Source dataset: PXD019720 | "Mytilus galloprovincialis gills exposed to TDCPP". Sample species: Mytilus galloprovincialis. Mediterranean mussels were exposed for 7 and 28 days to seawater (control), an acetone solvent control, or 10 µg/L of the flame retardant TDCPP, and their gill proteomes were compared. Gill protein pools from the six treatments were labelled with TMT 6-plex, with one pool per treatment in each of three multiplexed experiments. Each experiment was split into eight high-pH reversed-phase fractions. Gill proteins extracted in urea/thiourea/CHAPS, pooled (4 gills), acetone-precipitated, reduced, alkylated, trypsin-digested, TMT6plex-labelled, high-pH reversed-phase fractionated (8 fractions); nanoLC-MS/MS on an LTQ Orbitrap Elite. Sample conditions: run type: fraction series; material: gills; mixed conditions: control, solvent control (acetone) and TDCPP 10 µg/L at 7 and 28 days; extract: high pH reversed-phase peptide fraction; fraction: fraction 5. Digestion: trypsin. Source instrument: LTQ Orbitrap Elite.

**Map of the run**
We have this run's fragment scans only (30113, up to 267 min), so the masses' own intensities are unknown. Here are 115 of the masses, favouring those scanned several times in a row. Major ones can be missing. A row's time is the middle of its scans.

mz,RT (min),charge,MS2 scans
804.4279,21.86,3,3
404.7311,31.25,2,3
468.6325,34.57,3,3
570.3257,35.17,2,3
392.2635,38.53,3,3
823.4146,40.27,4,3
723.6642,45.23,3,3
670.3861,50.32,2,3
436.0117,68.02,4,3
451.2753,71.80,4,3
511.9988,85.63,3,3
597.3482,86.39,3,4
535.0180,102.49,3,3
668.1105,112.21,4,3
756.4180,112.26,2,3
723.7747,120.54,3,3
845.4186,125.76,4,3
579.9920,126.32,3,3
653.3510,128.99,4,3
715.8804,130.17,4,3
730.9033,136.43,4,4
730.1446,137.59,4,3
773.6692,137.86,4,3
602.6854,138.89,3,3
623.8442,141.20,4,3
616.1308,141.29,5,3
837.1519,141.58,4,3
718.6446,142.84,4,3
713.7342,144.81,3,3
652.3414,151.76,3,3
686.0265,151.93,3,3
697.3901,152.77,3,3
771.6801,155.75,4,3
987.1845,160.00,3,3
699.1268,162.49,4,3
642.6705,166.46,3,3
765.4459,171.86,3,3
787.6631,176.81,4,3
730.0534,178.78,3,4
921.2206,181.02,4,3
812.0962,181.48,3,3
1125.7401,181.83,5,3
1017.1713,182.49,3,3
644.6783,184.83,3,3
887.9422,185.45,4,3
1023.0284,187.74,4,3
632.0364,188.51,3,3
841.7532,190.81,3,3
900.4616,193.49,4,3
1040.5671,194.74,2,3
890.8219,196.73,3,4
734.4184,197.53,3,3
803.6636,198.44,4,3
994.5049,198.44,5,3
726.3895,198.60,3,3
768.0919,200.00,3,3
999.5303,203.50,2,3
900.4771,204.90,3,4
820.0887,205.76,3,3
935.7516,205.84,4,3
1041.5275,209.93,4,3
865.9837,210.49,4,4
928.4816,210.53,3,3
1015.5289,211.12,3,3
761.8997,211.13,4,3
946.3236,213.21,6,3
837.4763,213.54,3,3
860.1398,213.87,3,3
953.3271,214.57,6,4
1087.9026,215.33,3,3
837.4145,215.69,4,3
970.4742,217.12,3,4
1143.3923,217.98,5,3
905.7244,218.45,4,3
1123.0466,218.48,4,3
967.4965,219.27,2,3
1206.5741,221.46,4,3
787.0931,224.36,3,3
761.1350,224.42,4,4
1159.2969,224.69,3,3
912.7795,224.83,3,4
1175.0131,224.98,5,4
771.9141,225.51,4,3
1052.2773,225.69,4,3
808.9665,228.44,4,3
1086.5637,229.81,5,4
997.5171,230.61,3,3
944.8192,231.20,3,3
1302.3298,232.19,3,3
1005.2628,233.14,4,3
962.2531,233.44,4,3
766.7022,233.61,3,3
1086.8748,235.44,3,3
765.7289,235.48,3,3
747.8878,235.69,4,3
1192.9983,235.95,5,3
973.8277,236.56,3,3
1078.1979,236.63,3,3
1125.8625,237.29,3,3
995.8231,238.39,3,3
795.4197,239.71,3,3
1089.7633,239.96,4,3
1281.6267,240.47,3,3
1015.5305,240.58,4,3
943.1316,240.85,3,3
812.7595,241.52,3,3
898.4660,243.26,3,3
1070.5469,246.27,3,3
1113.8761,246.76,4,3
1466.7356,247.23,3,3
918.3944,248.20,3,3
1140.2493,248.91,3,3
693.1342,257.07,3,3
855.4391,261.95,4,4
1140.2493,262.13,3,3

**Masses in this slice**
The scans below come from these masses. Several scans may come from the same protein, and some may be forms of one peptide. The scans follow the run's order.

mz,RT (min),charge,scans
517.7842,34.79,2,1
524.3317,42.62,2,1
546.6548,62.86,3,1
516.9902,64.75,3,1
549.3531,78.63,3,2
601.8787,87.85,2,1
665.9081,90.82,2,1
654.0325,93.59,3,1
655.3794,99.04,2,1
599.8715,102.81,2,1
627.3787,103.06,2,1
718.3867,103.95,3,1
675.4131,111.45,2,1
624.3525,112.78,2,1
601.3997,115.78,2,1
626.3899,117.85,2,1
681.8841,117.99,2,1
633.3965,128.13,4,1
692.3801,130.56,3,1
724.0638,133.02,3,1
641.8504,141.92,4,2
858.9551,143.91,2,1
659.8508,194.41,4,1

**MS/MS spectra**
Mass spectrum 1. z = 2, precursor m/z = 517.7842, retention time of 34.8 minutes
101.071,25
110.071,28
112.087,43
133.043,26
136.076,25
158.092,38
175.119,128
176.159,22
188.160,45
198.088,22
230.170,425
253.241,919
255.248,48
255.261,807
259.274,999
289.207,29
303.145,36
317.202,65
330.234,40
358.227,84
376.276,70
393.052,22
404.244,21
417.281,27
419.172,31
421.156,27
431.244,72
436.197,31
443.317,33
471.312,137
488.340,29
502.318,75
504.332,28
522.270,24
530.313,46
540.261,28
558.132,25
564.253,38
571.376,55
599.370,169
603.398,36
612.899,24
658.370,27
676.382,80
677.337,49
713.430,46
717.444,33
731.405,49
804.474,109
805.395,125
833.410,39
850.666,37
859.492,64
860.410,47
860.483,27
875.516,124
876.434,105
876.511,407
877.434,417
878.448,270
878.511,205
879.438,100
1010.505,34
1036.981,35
Putative peptide: (tmt)-GALQC(cam)TR
Confidence in the match: very likely, 90%
Source protein: U2-associated protein SR140 (MGAL_10B030996, A0A8B6BK12)
Fragment annotation:
imm Q: 101.071
imm R-NH3: 112.087
imm C(cam): 133.043
y1-NH3: 158.092
y1: 175.119
intact tag: 230.170
a2: 330.234
b2: 358.227
y3-NH3: 419.172
y3: 436.197
a3: 443.317
b3: 471.312
y4: 564.253
a4: 571.376
b4: 599.370
y5: 677.337

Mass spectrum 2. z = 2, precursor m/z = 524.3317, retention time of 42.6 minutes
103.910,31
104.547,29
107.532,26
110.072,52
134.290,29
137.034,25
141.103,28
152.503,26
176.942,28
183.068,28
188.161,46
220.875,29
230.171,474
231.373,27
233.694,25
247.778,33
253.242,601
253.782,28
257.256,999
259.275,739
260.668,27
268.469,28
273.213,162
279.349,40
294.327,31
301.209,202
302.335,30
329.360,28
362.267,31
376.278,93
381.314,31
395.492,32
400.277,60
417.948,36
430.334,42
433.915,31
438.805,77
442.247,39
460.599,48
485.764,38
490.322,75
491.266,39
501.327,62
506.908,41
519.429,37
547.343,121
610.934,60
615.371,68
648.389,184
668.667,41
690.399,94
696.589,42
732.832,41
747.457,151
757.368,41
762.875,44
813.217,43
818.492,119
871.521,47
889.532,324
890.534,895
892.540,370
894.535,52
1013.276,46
Putative peptide: (tmt)-AVTGGGK(tmt)
Confidence in the match: near certain, 99%
Source protein: protein-tyrosine-phosphatase (MGAL_10B012999, A0A8B6HJ04)
Fragment annotation:
intact tag: 230.171
a1: 273.213
b1: 301.209
y1: 376.278
b2: 400.277
y3: 490.322
b3: 501.327
y4: 547.343
b5: 615.371
y5: 648.389
y6: 747.457

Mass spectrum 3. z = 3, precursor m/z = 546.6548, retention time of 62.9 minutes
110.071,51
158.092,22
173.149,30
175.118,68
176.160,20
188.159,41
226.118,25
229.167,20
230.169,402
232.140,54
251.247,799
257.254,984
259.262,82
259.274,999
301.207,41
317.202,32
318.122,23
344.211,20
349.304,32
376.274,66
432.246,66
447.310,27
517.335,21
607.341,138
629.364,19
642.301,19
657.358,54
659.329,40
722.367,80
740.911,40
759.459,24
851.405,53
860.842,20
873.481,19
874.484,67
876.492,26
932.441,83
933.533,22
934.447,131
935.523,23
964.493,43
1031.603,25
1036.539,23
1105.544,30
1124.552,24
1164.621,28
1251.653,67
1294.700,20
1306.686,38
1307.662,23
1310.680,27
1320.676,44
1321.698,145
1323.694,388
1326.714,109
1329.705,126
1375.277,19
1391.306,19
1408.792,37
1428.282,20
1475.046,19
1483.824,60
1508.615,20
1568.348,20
Putative peptide: (tmt)-SK(tmt)LEDC(cam)AK(tmt)
Confidence in the match: very likely, 90%
Source protein: 17 beta-hydroxysteroid dehydrogenase 12 (U3GLV7)
Fragment annotation:
intact tag: 230.169
b1: 317.202
y1: 376.274
y2: 447.310
y3: 607.341
y4: 722.367
y5: 851.405
y6: 964.493
b5: 1031.603

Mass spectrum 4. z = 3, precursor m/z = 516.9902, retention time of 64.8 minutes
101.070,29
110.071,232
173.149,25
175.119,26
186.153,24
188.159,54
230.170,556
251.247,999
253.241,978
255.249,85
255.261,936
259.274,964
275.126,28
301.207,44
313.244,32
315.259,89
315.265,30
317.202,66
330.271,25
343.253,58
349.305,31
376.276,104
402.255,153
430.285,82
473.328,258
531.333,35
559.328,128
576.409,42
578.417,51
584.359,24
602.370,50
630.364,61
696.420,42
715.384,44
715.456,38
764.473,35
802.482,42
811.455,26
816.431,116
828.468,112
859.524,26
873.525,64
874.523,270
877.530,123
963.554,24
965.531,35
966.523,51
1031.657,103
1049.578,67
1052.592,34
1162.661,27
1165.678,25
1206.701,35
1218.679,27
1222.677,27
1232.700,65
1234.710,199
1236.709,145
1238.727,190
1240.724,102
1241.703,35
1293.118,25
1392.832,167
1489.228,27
Putative peptide: (tmt)-ISAEADK(tmt)K(tmt)
Confidence in the match: toss-up, 60%
Competing matches: (tmt)-LSEEQK(tmt)K(tmt) (long shot, 5%)
Source protein: Branched-chain-amino-acid aminotransferase (MGAL_10B058119, A0A8B6BGF5), if the peptide is right
Fragment annotation (best match):
intact tag: 230.170
a1: 315.259
b1: 343.253
y1: 376.276
b2: 430.285
a3: 473.328
a4: 602.370
b4: 630.364
b6: 816.431
y7: 1206.701

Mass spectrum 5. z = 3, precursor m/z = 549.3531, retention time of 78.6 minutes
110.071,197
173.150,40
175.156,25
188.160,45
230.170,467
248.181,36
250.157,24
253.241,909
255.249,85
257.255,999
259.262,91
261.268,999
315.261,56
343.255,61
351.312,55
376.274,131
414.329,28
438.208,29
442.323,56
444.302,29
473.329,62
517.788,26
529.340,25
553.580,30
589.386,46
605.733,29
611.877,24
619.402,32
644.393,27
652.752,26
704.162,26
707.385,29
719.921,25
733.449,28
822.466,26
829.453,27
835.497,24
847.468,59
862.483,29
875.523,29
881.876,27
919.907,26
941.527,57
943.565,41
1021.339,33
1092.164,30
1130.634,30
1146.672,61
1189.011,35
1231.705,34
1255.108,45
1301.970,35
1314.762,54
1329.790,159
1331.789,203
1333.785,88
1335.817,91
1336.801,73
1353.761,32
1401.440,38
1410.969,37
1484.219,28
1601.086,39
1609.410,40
Putative peptide: (tmt)-LVK(tmt)EENVK(tmt)
Confidence in the match: very likely, 90%
Source protein: UDP-glucose:glycoprotein glucosyltransferase (MGAL_10B055210, A0A8B6CDP2)
Fragment annotation:
intact tag: 230.170
a1: 315.261
b1: 343.255
y1: 376.274
a2: 414.329
b2: 442.323
b5^2: 529.340
y3: 589.386
y5-H2O: 829.453
y5: 847.468

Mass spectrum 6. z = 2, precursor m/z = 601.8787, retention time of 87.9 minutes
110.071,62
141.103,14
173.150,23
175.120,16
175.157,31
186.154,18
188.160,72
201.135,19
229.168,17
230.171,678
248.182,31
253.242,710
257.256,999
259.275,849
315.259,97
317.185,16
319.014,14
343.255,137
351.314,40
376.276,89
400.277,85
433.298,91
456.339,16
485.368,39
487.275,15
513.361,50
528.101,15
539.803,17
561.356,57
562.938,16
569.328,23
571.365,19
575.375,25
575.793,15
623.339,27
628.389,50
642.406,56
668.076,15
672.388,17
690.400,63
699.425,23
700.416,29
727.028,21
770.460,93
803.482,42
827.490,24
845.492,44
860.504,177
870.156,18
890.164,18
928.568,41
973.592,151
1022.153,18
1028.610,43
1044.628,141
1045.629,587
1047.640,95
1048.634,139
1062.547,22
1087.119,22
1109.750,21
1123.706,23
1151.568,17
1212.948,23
Putative peptide: (tmt)-LGIEQGK(tmt)
Confidence in the match: near certain, 99%
Source protein: ribose-phosphate diphosphokinase (MGAL_10B054929, A0A8B6BMP0)
Fragment annotation:
intact tag: 230.171
a1: 315.259
b1: 343.255
y1: 376.276
b2: 400.277
y2: 433.298
a3: 485.368
b3: 513.361
y3: 561.356
b4: 642.406
y4-H2O: 672.388
y4: 690.400
b5: 770.460
y5: 803.482
b6: 827.490
y6: 860.504

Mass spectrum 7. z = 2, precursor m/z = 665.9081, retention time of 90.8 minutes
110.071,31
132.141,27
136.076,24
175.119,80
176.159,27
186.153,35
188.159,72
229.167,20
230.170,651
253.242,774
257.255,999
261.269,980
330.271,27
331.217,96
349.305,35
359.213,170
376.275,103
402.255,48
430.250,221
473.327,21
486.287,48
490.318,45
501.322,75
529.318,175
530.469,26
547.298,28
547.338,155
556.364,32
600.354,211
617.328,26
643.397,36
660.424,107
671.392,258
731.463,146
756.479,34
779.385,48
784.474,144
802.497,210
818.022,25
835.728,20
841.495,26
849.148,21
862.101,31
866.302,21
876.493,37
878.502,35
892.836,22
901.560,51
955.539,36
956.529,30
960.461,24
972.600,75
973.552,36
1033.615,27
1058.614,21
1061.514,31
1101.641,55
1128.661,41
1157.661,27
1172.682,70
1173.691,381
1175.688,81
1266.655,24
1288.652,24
Putative peptide: (tmt)-EAVAALGNK(tmt)
Confidence in the match: near certain, 99%
Source protein: Interleukin enhancer-binding factor 2 (MGAL_10B013438, A0A8B6HEK0)
Fragment annotation:
intact tag: 230.170
a1: 331.217
b1: 359.213
y1: 376.275
a2: 402.255
b2: 430.250
y2: 490.318
a3: 501.322
b3: 529.318
y3: 547.338
b4: 600.354
y4-NH3: 643.397
y4: 660.424
b5: 671.392
y5: 731.463
a6: 756.479
b6: 784.474
y6: 802.497
b7: 841.495
y7: 901.560
b8: 955.539
y8: 972.600

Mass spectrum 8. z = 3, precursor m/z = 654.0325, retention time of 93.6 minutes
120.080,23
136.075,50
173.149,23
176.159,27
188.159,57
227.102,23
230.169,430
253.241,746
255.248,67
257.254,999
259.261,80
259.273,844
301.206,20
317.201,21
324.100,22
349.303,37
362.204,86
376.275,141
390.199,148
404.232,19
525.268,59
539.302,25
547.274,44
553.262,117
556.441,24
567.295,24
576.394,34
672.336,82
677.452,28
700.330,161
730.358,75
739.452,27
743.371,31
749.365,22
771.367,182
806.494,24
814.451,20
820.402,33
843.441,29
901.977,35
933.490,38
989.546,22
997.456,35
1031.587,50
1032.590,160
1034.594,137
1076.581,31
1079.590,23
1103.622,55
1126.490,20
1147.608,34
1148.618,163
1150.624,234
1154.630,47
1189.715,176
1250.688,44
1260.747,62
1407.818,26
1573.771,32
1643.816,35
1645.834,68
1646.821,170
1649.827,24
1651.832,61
Putative peptide: (tmt)-C(cam)YFAPEETK(tmt)K(tmt)
Confidence in the match: near certain, 99%
Source protein: Prostaglandin-H2 D-isomerase / glutathione transferase (MGAL_10B007051, A0A8B6CQI6)
Fragment annotation:
imm F: 120.080
imm Y: 136.075
intact tag: 230.169
a1: 362.204
y1: 376.275
b1: 390.199
a2: 525.268
b2: 553.262
a3: 672.336
b3: 700.330
a4: 743.371
b4: 771.367
int. PEETK(tmt): 814.451
b6: 997.456
y6: 1189.715
y7: 1260.747
y8: 1407.818

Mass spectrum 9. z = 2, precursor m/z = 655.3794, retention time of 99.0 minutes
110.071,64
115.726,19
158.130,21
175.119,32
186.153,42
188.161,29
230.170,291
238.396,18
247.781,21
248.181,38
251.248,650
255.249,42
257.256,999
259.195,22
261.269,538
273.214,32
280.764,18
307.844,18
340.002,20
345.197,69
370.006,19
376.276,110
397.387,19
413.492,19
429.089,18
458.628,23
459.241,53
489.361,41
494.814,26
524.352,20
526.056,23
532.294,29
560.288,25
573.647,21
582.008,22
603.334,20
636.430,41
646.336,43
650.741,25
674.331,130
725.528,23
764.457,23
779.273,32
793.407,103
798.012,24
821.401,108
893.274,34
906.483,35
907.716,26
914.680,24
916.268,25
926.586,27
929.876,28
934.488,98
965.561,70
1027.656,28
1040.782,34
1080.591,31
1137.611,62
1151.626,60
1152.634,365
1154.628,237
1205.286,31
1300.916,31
Putative peptide: (tmt)-DNTNFLK(tmt)
Confidence in the match: very likely, 90%
Source protein: Protein sleepless (MGAL_10B075248, A0A8B6EIQ6)
Fragment annotation:
intact tag: 230.170
b1: 345.197
y1: 376.276
b2: 459.241
y2: 489.361
a3: 532.294
b3: 560.288
y3: 636.430
a4: 646.336
b4: 674.331
a5: 793.407
b5: 821.401
b6: 934.488
y6: 965.561

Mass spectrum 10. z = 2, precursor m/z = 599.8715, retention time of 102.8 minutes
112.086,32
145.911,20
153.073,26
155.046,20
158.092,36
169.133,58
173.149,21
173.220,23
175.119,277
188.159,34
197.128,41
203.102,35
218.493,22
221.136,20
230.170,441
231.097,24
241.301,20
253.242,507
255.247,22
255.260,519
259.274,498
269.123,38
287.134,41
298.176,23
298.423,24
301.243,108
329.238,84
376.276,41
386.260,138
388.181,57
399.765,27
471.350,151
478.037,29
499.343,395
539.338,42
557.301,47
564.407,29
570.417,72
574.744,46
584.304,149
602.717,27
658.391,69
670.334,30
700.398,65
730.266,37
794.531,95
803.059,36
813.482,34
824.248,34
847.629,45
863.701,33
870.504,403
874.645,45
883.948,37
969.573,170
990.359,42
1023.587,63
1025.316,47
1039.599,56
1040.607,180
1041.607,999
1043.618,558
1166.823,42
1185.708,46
Putative peptide: (tmt)-VGLVPVTER
Confidence in the match: near certain, 98%
Source protein: Protein TBATA (MGAL_10B048686, A0A8B6BY88)
Fragment annotation:
imm R-NH3: 112.086
y1-NH3: 158.092
y1: 175.119
intact tag: 230.170
y2-NH3: 287.134
int. PVT: 298.176
a1: 301.243
b1: 329.238
b2: 386.260
y3-NH3: 388.181
a3: 471.350
b3: 499.343
y5-NH3: 584.304
y6: 700.398
b6: 794.531
y7: 813.482
y8: 870.504

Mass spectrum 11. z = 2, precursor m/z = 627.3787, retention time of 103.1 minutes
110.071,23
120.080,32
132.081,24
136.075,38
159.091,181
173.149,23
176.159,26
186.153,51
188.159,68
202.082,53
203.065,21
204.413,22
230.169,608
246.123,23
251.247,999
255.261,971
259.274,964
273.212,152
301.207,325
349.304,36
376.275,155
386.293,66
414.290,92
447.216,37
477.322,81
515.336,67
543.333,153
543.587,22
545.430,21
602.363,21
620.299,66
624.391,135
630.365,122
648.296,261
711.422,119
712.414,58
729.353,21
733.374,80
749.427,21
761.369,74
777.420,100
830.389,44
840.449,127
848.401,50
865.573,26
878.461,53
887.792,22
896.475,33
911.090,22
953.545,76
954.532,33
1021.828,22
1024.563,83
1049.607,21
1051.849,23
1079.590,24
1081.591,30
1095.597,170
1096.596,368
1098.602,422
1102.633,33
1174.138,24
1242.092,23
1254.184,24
Putative peptide: (tmt)-AIESFTK(tmt)
Confidence in the match: near certain, 99%
Source protein: Outer dynein arm-docking complex subunit 4 (MGAL_10B020476, A0A8B6DRX3)
Fragment annotation:
imm F: 120.080
intact tag: 230.169
a1: 273.212
b1: 301.207
y1: 376.275
a2: 386.293
b2: 414.290
y2: 477.322
a3: 515.336
b3: 543.333
y3: 624.391
b4: 630.365
y4: 711.422
y6: 953.545

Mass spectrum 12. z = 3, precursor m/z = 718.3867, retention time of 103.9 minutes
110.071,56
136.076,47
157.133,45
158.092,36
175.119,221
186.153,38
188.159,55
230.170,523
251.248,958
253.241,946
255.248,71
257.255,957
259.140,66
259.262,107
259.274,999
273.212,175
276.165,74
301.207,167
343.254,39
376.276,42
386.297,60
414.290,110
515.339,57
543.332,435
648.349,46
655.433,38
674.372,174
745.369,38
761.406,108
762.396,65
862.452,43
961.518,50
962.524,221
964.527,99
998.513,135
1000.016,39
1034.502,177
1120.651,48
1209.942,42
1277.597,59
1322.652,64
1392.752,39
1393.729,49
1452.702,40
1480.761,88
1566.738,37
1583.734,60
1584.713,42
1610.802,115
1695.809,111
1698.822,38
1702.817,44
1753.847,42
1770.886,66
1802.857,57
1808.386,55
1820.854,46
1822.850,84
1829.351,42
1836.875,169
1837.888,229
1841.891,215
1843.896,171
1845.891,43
Putative peptide: (tmt)-ALEMSTGDK(tmt)NC(cam)LVTR
Confidence in the match: near certain, 99%
Source protein: Outer dynein arm-docking complex subunit 4 (MGAL_10B020476, A0A8B6DRX3)
Fragment annotation:
y1-NH3: 158.092
y1: 175.119
intact tag: 230.170
y2-NH3: 259.140
a1: 273.212
y2: 276.165
b1: 301.207
a2: 386.297
b2: 414.290
a3: 515.339
b3: 543.332
y5: 648.349
b4: 674.372
y6-NH3: 745.369
b5: 761.406
y6: 762.396
b6: 862.452
b8: 1034.502
y10: 1392.752
y12: 1610.802

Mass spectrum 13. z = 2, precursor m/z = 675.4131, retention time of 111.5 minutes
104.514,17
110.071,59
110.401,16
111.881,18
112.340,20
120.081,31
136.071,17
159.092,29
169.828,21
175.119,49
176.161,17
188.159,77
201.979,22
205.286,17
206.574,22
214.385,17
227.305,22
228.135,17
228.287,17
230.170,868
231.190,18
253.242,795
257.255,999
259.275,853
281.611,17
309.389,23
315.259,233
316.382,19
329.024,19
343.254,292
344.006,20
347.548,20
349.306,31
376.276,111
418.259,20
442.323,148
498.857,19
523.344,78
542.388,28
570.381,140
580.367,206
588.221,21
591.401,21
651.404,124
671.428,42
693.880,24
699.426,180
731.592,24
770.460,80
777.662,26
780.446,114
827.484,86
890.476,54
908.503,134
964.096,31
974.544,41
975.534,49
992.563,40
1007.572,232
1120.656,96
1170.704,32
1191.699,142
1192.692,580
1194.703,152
Putative peptide: (tmt)-IVQEAGFK(tmt)
Confidence in the match: near certain, 99%
Source protein: phosphoenolpyruvate mutase (MGAL_10B037203, A0A8B6HP01)
Fragment annotation:
imm F: 120.081
intact tag: 230.170
a1: 315.259
b1: 343.254
y1: 376.276
b2: 442.323
y2: 523.344
a3: 542.388
b3: 570.381
y3: 580.367
y4: 651.404
a4: 671.428
b4: 699.426
b5: 770.460
y5: 780.446
b6: 827.484
y6: 908.503
b7: 974.544
y7: 1007.572

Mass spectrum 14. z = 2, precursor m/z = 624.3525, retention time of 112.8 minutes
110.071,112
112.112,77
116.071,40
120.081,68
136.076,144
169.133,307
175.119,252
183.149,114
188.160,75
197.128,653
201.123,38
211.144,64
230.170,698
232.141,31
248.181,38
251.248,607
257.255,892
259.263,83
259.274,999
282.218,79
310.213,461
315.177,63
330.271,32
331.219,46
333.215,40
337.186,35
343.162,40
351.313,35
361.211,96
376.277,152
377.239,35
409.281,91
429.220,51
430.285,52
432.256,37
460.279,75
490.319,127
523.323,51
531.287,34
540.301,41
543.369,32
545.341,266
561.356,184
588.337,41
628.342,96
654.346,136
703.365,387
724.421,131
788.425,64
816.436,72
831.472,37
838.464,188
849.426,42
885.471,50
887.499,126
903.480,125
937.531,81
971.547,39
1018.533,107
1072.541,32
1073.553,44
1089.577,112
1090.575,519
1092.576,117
Putative peptide: (tmt)-MVQDLSIGR
Confidence in the match: near certain, 99%
Source protein: Glycine--tRNA ligase (MGAL_10B063688, A0A8B6D126)
Fragment annotation:
y1: 175.119
intact tag: 230.170
y2: 232.141
a1: 333.215
b1: 361.211
y4: 432.256
b2: 460.279
y5: 545.341
b3: 588.337
b4: 703.365
y7: 788.425
b6-H2O: 885.471
y8: 887.499
b6: 903.480

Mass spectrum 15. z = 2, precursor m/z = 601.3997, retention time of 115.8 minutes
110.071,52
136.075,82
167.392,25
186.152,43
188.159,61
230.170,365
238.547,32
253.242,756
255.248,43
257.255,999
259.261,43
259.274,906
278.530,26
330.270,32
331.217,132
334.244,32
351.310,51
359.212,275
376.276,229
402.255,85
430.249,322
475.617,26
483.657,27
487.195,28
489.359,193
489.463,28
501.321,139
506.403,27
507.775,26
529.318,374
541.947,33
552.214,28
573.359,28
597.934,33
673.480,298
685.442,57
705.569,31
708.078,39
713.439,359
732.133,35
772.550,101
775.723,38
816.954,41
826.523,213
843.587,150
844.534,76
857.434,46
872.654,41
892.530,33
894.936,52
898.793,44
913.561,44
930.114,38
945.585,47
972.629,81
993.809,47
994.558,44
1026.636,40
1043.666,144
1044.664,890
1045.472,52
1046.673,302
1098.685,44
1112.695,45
Putative peptide: (tmt)-EAVALLK(tmt)
Confidence in the match: long shot, 35%
Source protein: Large subunit ribosomal protein L4e (MGAL_10B017633, A0A8B6BT14), if the peptide is right
Fragment annotation:
intact tag: 230.170
a1: 331.217
b1: 359.212
y1: 376.276
a2: 402.255
b2: 430.249
y2: 489.359
a3: 501.321
b3: 529.318
y4: 673.480
a5: 685.442
b5: 713.439
y5: 772.550
b6: 826.523
y6: 843.587

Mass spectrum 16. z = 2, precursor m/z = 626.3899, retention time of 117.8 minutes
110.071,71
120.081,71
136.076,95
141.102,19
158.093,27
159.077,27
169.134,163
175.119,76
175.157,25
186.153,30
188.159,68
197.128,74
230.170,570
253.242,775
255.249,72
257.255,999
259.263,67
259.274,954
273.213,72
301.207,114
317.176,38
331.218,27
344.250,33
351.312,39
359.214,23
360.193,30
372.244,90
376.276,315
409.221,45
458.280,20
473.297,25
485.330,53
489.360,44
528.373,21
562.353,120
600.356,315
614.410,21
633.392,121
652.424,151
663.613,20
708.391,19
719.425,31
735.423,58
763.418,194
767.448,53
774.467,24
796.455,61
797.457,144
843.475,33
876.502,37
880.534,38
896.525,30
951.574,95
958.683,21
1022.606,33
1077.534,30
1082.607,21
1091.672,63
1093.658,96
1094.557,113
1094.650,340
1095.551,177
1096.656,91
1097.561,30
Putative peptide: (tmt)-AALDYIK(tmt)
Confidence in the match: near certain, 99%
Source protein: UDP-glucose:glycoprotein glucosyltransferase (MGAL_10B055210, A0A8B6CDP2)
Fragment annotation:
imm Y: 136.076
intact tag: 230.170
a1: 273.213
b1: 301.207
a2: 344.250
b2: 372.244
y1: 376.276
b3: 485.330
y2: 489.360
b4: 600.356
y3: 652.424
a5: 735.423
b5: 763.418
y4: 767.448
b6: 876.502
y5: 880.534
y6: 951.574

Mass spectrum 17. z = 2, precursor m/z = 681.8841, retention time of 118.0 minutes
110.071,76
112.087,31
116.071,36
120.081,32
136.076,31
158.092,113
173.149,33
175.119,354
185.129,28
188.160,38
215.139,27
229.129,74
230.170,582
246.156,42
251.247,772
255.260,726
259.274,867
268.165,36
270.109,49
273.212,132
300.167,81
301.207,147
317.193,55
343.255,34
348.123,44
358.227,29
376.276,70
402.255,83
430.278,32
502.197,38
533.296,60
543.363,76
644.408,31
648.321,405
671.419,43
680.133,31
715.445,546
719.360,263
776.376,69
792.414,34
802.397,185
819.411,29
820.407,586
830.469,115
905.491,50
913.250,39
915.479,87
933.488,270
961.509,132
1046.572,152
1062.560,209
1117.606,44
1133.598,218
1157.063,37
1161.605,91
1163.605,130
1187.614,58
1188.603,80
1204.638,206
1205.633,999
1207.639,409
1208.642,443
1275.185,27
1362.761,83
Putative peptide: (tmt)-ATMDATLLAAR
Confidence in the match: near certain, 99%
Source protein: Calcium/calmodulin-dependent protein kinase type IV (MGAL_10B034650, A0A8B6F0Y2)
Fragment annotation:
imm R-NH3: 112.087
y1-NH3: 158.092
y1: 175.119
y2-NH3: 229.129
intact tag: 230.170
y2: 246.156
a1: 273.212
y3-NH3: 300.167
b1: 301.207
y3: 317.193
int. TMD: 348.123
y7^2: 358.227
b2: 402.255
y4: 430.278
b3: 533.296
y5: 543.363
y6: 644.408
b4: 648.321
y7: 715.445
b5: 719.360
a6: 792.414
b6-H2O: 802.397
b6: 820.407
y8: 830.469
a7: 905.491
b7-H2O: 915.479
b7: 933.488
y9: 961.509
b8: 1046.572
y10: 1062.560
b9: 1117.606
p: 1362.761

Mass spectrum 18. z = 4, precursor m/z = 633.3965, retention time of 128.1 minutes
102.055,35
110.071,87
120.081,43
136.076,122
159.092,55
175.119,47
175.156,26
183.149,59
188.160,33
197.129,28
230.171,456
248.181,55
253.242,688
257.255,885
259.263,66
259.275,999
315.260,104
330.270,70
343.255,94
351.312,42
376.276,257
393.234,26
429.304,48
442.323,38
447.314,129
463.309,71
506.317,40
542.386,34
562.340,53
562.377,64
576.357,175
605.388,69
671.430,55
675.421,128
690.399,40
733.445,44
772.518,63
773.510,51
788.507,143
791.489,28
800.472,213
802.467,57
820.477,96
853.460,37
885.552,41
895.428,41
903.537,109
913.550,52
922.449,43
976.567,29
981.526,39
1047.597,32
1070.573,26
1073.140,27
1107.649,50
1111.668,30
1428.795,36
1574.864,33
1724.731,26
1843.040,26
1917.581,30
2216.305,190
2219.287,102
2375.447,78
Relative to scan 5, the neutral mass is about 884.52 Da heavier. Recurring here: scan 5's b1, b2 and y1.
Putative peptide: (tmt)-LVK(tmt)EENVK(tmt)DLVEAK(tmt)
Confidence in the match: near certain, 99%
Source protein: UDP-glucose:glycoprotein glucosyltransferase (MGAL_10B055210, A0A8B6CDP2)
Fragment annotation:
imm E: 102.055
intact tag: 230.171
a1: 315.260
b1: 343.255
y1: 376.276
y2-H2O: 429.304
b2: 442.323
y2: 447.314
y3: 576.357
y8-H2O^2: 671.430
y4: 675.421
y5: 788.507
y6: 903.537

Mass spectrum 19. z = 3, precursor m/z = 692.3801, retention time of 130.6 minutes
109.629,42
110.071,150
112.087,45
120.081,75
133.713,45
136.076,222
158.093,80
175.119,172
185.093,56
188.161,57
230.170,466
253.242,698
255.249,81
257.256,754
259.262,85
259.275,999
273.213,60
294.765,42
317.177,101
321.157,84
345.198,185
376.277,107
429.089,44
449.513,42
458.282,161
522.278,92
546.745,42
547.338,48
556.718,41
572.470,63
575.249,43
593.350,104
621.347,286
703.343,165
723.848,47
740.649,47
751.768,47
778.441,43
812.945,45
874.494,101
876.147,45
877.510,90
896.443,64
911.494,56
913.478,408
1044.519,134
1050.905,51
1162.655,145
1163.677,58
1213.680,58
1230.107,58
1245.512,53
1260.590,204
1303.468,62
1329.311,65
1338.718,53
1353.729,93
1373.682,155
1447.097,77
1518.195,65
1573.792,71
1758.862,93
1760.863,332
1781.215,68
Putative peptide: (tmt)-DK(tmt)LSEMPLTTYYR
Confidence in the match: near certain, 99%
Source protein: UDP-glucose:glycoprotein glucosyltransferase (MGAL_10B055210, A0A8B6CDP2)
Fragment annotation:
imm R-NH3: 112.087
imm Y: 136.076
y1-NH3: 158.093
y1: 175.119
intact tag: 230.170
y2-NH3: 321.157
b1: 345.198
b7-H2O^2: 621.347
y5: 703.343
y7: 913.478
y8: 1044.519
b6: 1162.655
y10: 1260.590
y11: 1373.682

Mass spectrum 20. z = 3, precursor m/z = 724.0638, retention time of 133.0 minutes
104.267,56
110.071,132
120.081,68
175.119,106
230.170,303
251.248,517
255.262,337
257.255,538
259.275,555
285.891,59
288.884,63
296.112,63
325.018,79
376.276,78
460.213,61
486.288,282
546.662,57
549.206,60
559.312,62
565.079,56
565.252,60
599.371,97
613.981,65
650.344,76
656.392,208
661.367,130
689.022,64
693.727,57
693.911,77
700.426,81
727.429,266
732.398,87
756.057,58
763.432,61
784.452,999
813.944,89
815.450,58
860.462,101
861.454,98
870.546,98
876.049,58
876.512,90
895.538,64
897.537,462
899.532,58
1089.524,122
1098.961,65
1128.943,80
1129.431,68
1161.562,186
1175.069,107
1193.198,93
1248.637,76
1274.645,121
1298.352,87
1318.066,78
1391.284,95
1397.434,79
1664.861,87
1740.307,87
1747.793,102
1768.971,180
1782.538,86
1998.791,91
Putative peptide: (tmt)-AANIGAGLIANDQAAINSTR
Confidence in the match: near certain, 99%
Source protein: Long-chain-fatty-acid--CoA ligase (MGAL_10B018154, A0A8B6BMF4)
Fragment annotation:
y1: 175.119
intact tag: 230.170
y4-NH3: 460.213
b3: 486.288
b4: 599.371
b5: 656.392
y6: 661.367
b6: 727.429
y7: 732.398
b7: 784.452
y8: 860.462
b8: 897.537
y10: 1089.524

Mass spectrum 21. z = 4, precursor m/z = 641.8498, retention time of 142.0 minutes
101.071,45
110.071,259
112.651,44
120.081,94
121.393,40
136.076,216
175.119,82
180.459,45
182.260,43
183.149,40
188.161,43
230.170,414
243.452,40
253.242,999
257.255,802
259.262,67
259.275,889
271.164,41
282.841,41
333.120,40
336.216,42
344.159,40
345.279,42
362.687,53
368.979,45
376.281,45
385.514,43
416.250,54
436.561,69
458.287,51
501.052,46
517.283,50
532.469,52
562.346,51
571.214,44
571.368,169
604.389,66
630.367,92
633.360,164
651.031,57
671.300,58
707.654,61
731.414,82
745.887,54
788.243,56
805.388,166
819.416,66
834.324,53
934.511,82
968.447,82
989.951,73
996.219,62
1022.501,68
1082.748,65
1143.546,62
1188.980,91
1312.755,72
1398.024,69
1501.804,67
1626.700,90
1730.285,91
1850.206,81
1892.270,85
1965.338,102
Putative peptide: no reliable match

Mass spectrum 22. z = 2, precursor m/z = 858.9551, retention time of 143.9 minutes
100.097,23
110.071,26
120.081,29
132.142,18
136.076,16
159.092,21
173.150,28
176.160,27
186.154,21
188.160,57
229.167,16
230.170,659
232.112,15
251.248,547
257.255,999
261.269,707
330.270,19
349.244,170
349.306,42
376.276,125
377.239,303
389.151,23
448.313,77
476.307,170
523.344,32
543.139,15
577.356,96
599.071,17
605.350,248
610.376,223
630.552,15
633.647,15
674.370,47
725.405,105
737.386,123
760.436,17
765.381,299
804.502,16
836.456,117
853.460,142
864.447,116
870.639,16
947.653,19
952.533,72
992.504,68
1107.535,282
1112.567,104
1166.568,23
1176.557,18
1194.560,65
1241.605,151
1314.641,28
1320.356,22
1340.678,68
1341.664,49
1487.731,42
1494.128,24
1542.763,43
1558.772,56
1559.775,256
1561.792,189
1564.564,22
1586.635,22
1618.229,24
Putative peptide: (tmt)-FVEC(cam)VQDSFK(tmt)
Confidence in the match: near certain, 99%
Source protein: DUF19 domain-containing protein (MGAL_10B086064, A0A8B6DBC4)
Fragment annotation:
imm F: 120.081
intact tag: 230.170
a1: 349.244
y1: 376.276
b1: 377.239
int. VEC(cam): 389.151
a2: 448.313
b2: 476.307
y2: 523.344
a3: 577.356
b3: 605.350
y3: 610.376
y4: 725.405
a4: 737.386
b4: 765.381
a5: 836.456
y5: 853.460
b5: 864.447
y6: 952.533
b6: 992.504
b7: 1107.535
y7: 1112.567
a8: 1166.568
b8-H2O: 1176.557
b8: 1194.560
y8: 1241.605
y9: 1340.678

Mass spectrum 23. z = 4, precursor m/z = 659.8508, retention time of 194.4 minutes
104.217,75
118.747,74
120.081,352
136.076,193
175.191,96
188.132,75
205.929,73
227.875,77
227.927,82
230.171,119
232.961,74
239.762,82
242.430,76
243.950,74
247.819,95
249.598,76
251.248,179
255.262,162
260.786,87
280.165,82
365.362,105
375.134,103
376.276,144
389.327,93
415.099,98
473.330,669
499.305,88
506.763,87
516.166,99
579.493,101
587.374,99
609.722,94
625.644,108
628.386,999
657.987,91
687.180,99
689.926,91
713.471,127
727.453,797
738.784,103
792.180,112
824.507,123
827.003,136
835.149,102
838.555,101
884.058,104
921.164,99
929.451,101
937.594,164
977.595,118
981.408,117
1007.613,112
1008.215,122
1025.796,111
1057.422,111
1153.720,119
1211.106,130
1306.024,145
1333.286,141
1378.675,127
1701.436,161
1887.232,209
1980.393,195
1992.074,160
Putative peptide: (tmt)-GLLDVPIC(cam)AVNDDGYFANPK(tmt)
Confidence in the match: very likely, 90%
Source protein: Protein TBATA (MGAL_10B048686, A0A8B6BY88)
Fragment annotation:
imm F: 120.081
imm Y: 136.076
intact tag: 230.171
y1: 376.276
y2: 473.330
y3: 587.374
b4: 628.386
b5: 727.453
b6: 824.507
b7: 937.594

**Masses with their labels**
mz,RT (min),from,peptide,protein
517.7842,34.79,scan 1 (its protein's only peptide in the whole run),(tmt)-GALQC(cam)TR,U2-associated protein SR140 (A0A8B6BK12) (rests on one peptide)
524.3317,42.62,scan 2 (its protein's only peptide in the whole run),(tmt)-AVTGGGK(tmt),protein-tyrosine-phosphatase (A0A8B6HJ04) (rests on one peptide)
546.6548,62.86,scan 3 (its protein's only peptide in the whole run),(tmt)-SK(tmt)LEDC(cam)AK(tmt),17 beta-hydroxysteroid dehydrogenase 12 (U3GLV7) (rests on one peptide)
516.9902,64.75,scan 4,(tmt)-ISAEADK(tmt)K(tmt) (uncertain),"Branched-chain-amino-acid aminotransferase (A0A8B6BGF5), if the peptide is right"
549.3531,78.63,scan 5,(tmt)-LVK(tmt)EENVK(tmt),UDP-glucose:glycoprotein glucosyltransferase (A0A8B6CDP2)
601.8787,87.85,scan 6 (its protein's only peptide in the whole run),(tmt)-LGIEQGK(tmt),ribose-phosphate diphosphokinase (A0A8B6BMP0) (rests on one peptide)
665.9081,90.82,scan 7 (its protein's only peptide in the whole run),(tmt)-EAVAALGNK(tmt),Interleukin enhancer-binding factor 2 (A0A8B6HEK0) (rests on one peptide)
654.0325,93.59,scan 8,(tmt)-C(cam)YFAPEETK(tmt)K(tmt),Prostaglandin-H2 D-isomerase / glutathione transferase (A0A8B6CQI6)
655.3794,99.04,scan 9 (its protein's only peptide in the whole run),(tmt)-DNTNFLK(tmt),Protein sleepless (A0A8B6EIQ6) (rests on one peptide)
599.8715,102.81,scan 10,(tmt)-VGLVPVTER,Protein TBATA (A0A8B6BY88)
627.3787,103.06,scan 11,(tmt)-AIESFTK(tmt),Outer dynein arm-docking complex subunit 4 (A0A8B6DRX3)
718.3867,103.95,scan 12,(tmt)-ALEMSTGDK(tmt)NC(cam)LVTR,Outer dynein arm-docking complex subunit 4 (A0A8B6DRX3)
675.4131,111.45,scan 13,(tmt)-IVQEAGFK(tmt),phosphoenolpyruvate mutase (A0A8B6HP01)
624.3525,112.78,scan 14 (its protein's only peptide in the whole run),(tmt)-MVQDLSIGR,Glycine--tRNA ligase (A0A8B6D126) (rests on one peptide)
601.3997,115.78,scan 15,(tmt)-EAVALLK(tmt) (only a guess),"Large subunit ribosomal protein L4e (A0A8B6BT14), if the peptide is right"
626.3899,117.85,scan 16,(tmt)-AALDYIK(tmt),UDP-glucose:glycoprotein glucosyltransferase (A0A8B6CDP2)
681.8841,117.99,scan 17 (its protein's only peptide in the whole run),(tmt)-ATMDATLLAAR,Calcium/calmodulin-dependent protein kinase type IV (A0A8B6F0Y2) (rests on one peptide)
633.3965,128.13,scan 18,(tmt)-LVK(tmt)EENVK(tmt)DLVEAK(tmt),UDP-glucose:glycoprotein glucosyltransferase (A0A8B6CDP2)
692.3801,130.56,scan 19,(tmt)-DK(tmt)LSEMPLTTYYR,UDP-glucose:glycoprotein glucosyltransferase (A0A8B6CDP2)
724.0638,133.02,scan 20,(tmt)-AANIGAGLIANDQAAINSTR,Long-chain-fatty-acid--CoA ligase (A0A8B6BMF4)
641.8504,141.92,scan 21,unassigned,-
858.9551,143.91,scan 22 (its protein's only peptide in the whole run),(tmt)-FVEC(cam)VQDSFK(tmt),DUF19 domain-containing protein (A0A8B6DBC4) (rests on one peptide)
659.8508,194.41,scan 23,(tmt)-GLLDVPIC(cam)AVNDDGYFANPK(tmt),Protein TBATA (A0A8B6BY88)

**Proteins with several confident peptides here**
- Scans 5, 16, 18 and 19: 4 peptides of UDP-glucose:glycoprotein glucosyltransferase (MGAL_10B055210, A0A8B6CDP2). These scans cover residues 601-607, 805-818 and 999-1011 of its 1527 residues.
- Scans 10 and 23: 2 peptides of Protein TBATA (MGAL_10B048686, A0A8B6BY88). These scans cover residues 73-92 and 151-159 of its 421 residues.
- Scans 11 and 12: 2 peptides of Outer dynein arm-docking complex subunit 4 (MGAL_10B020476, A0A8B6DRX3). These scans cover residues 38-59 of its 674 residues.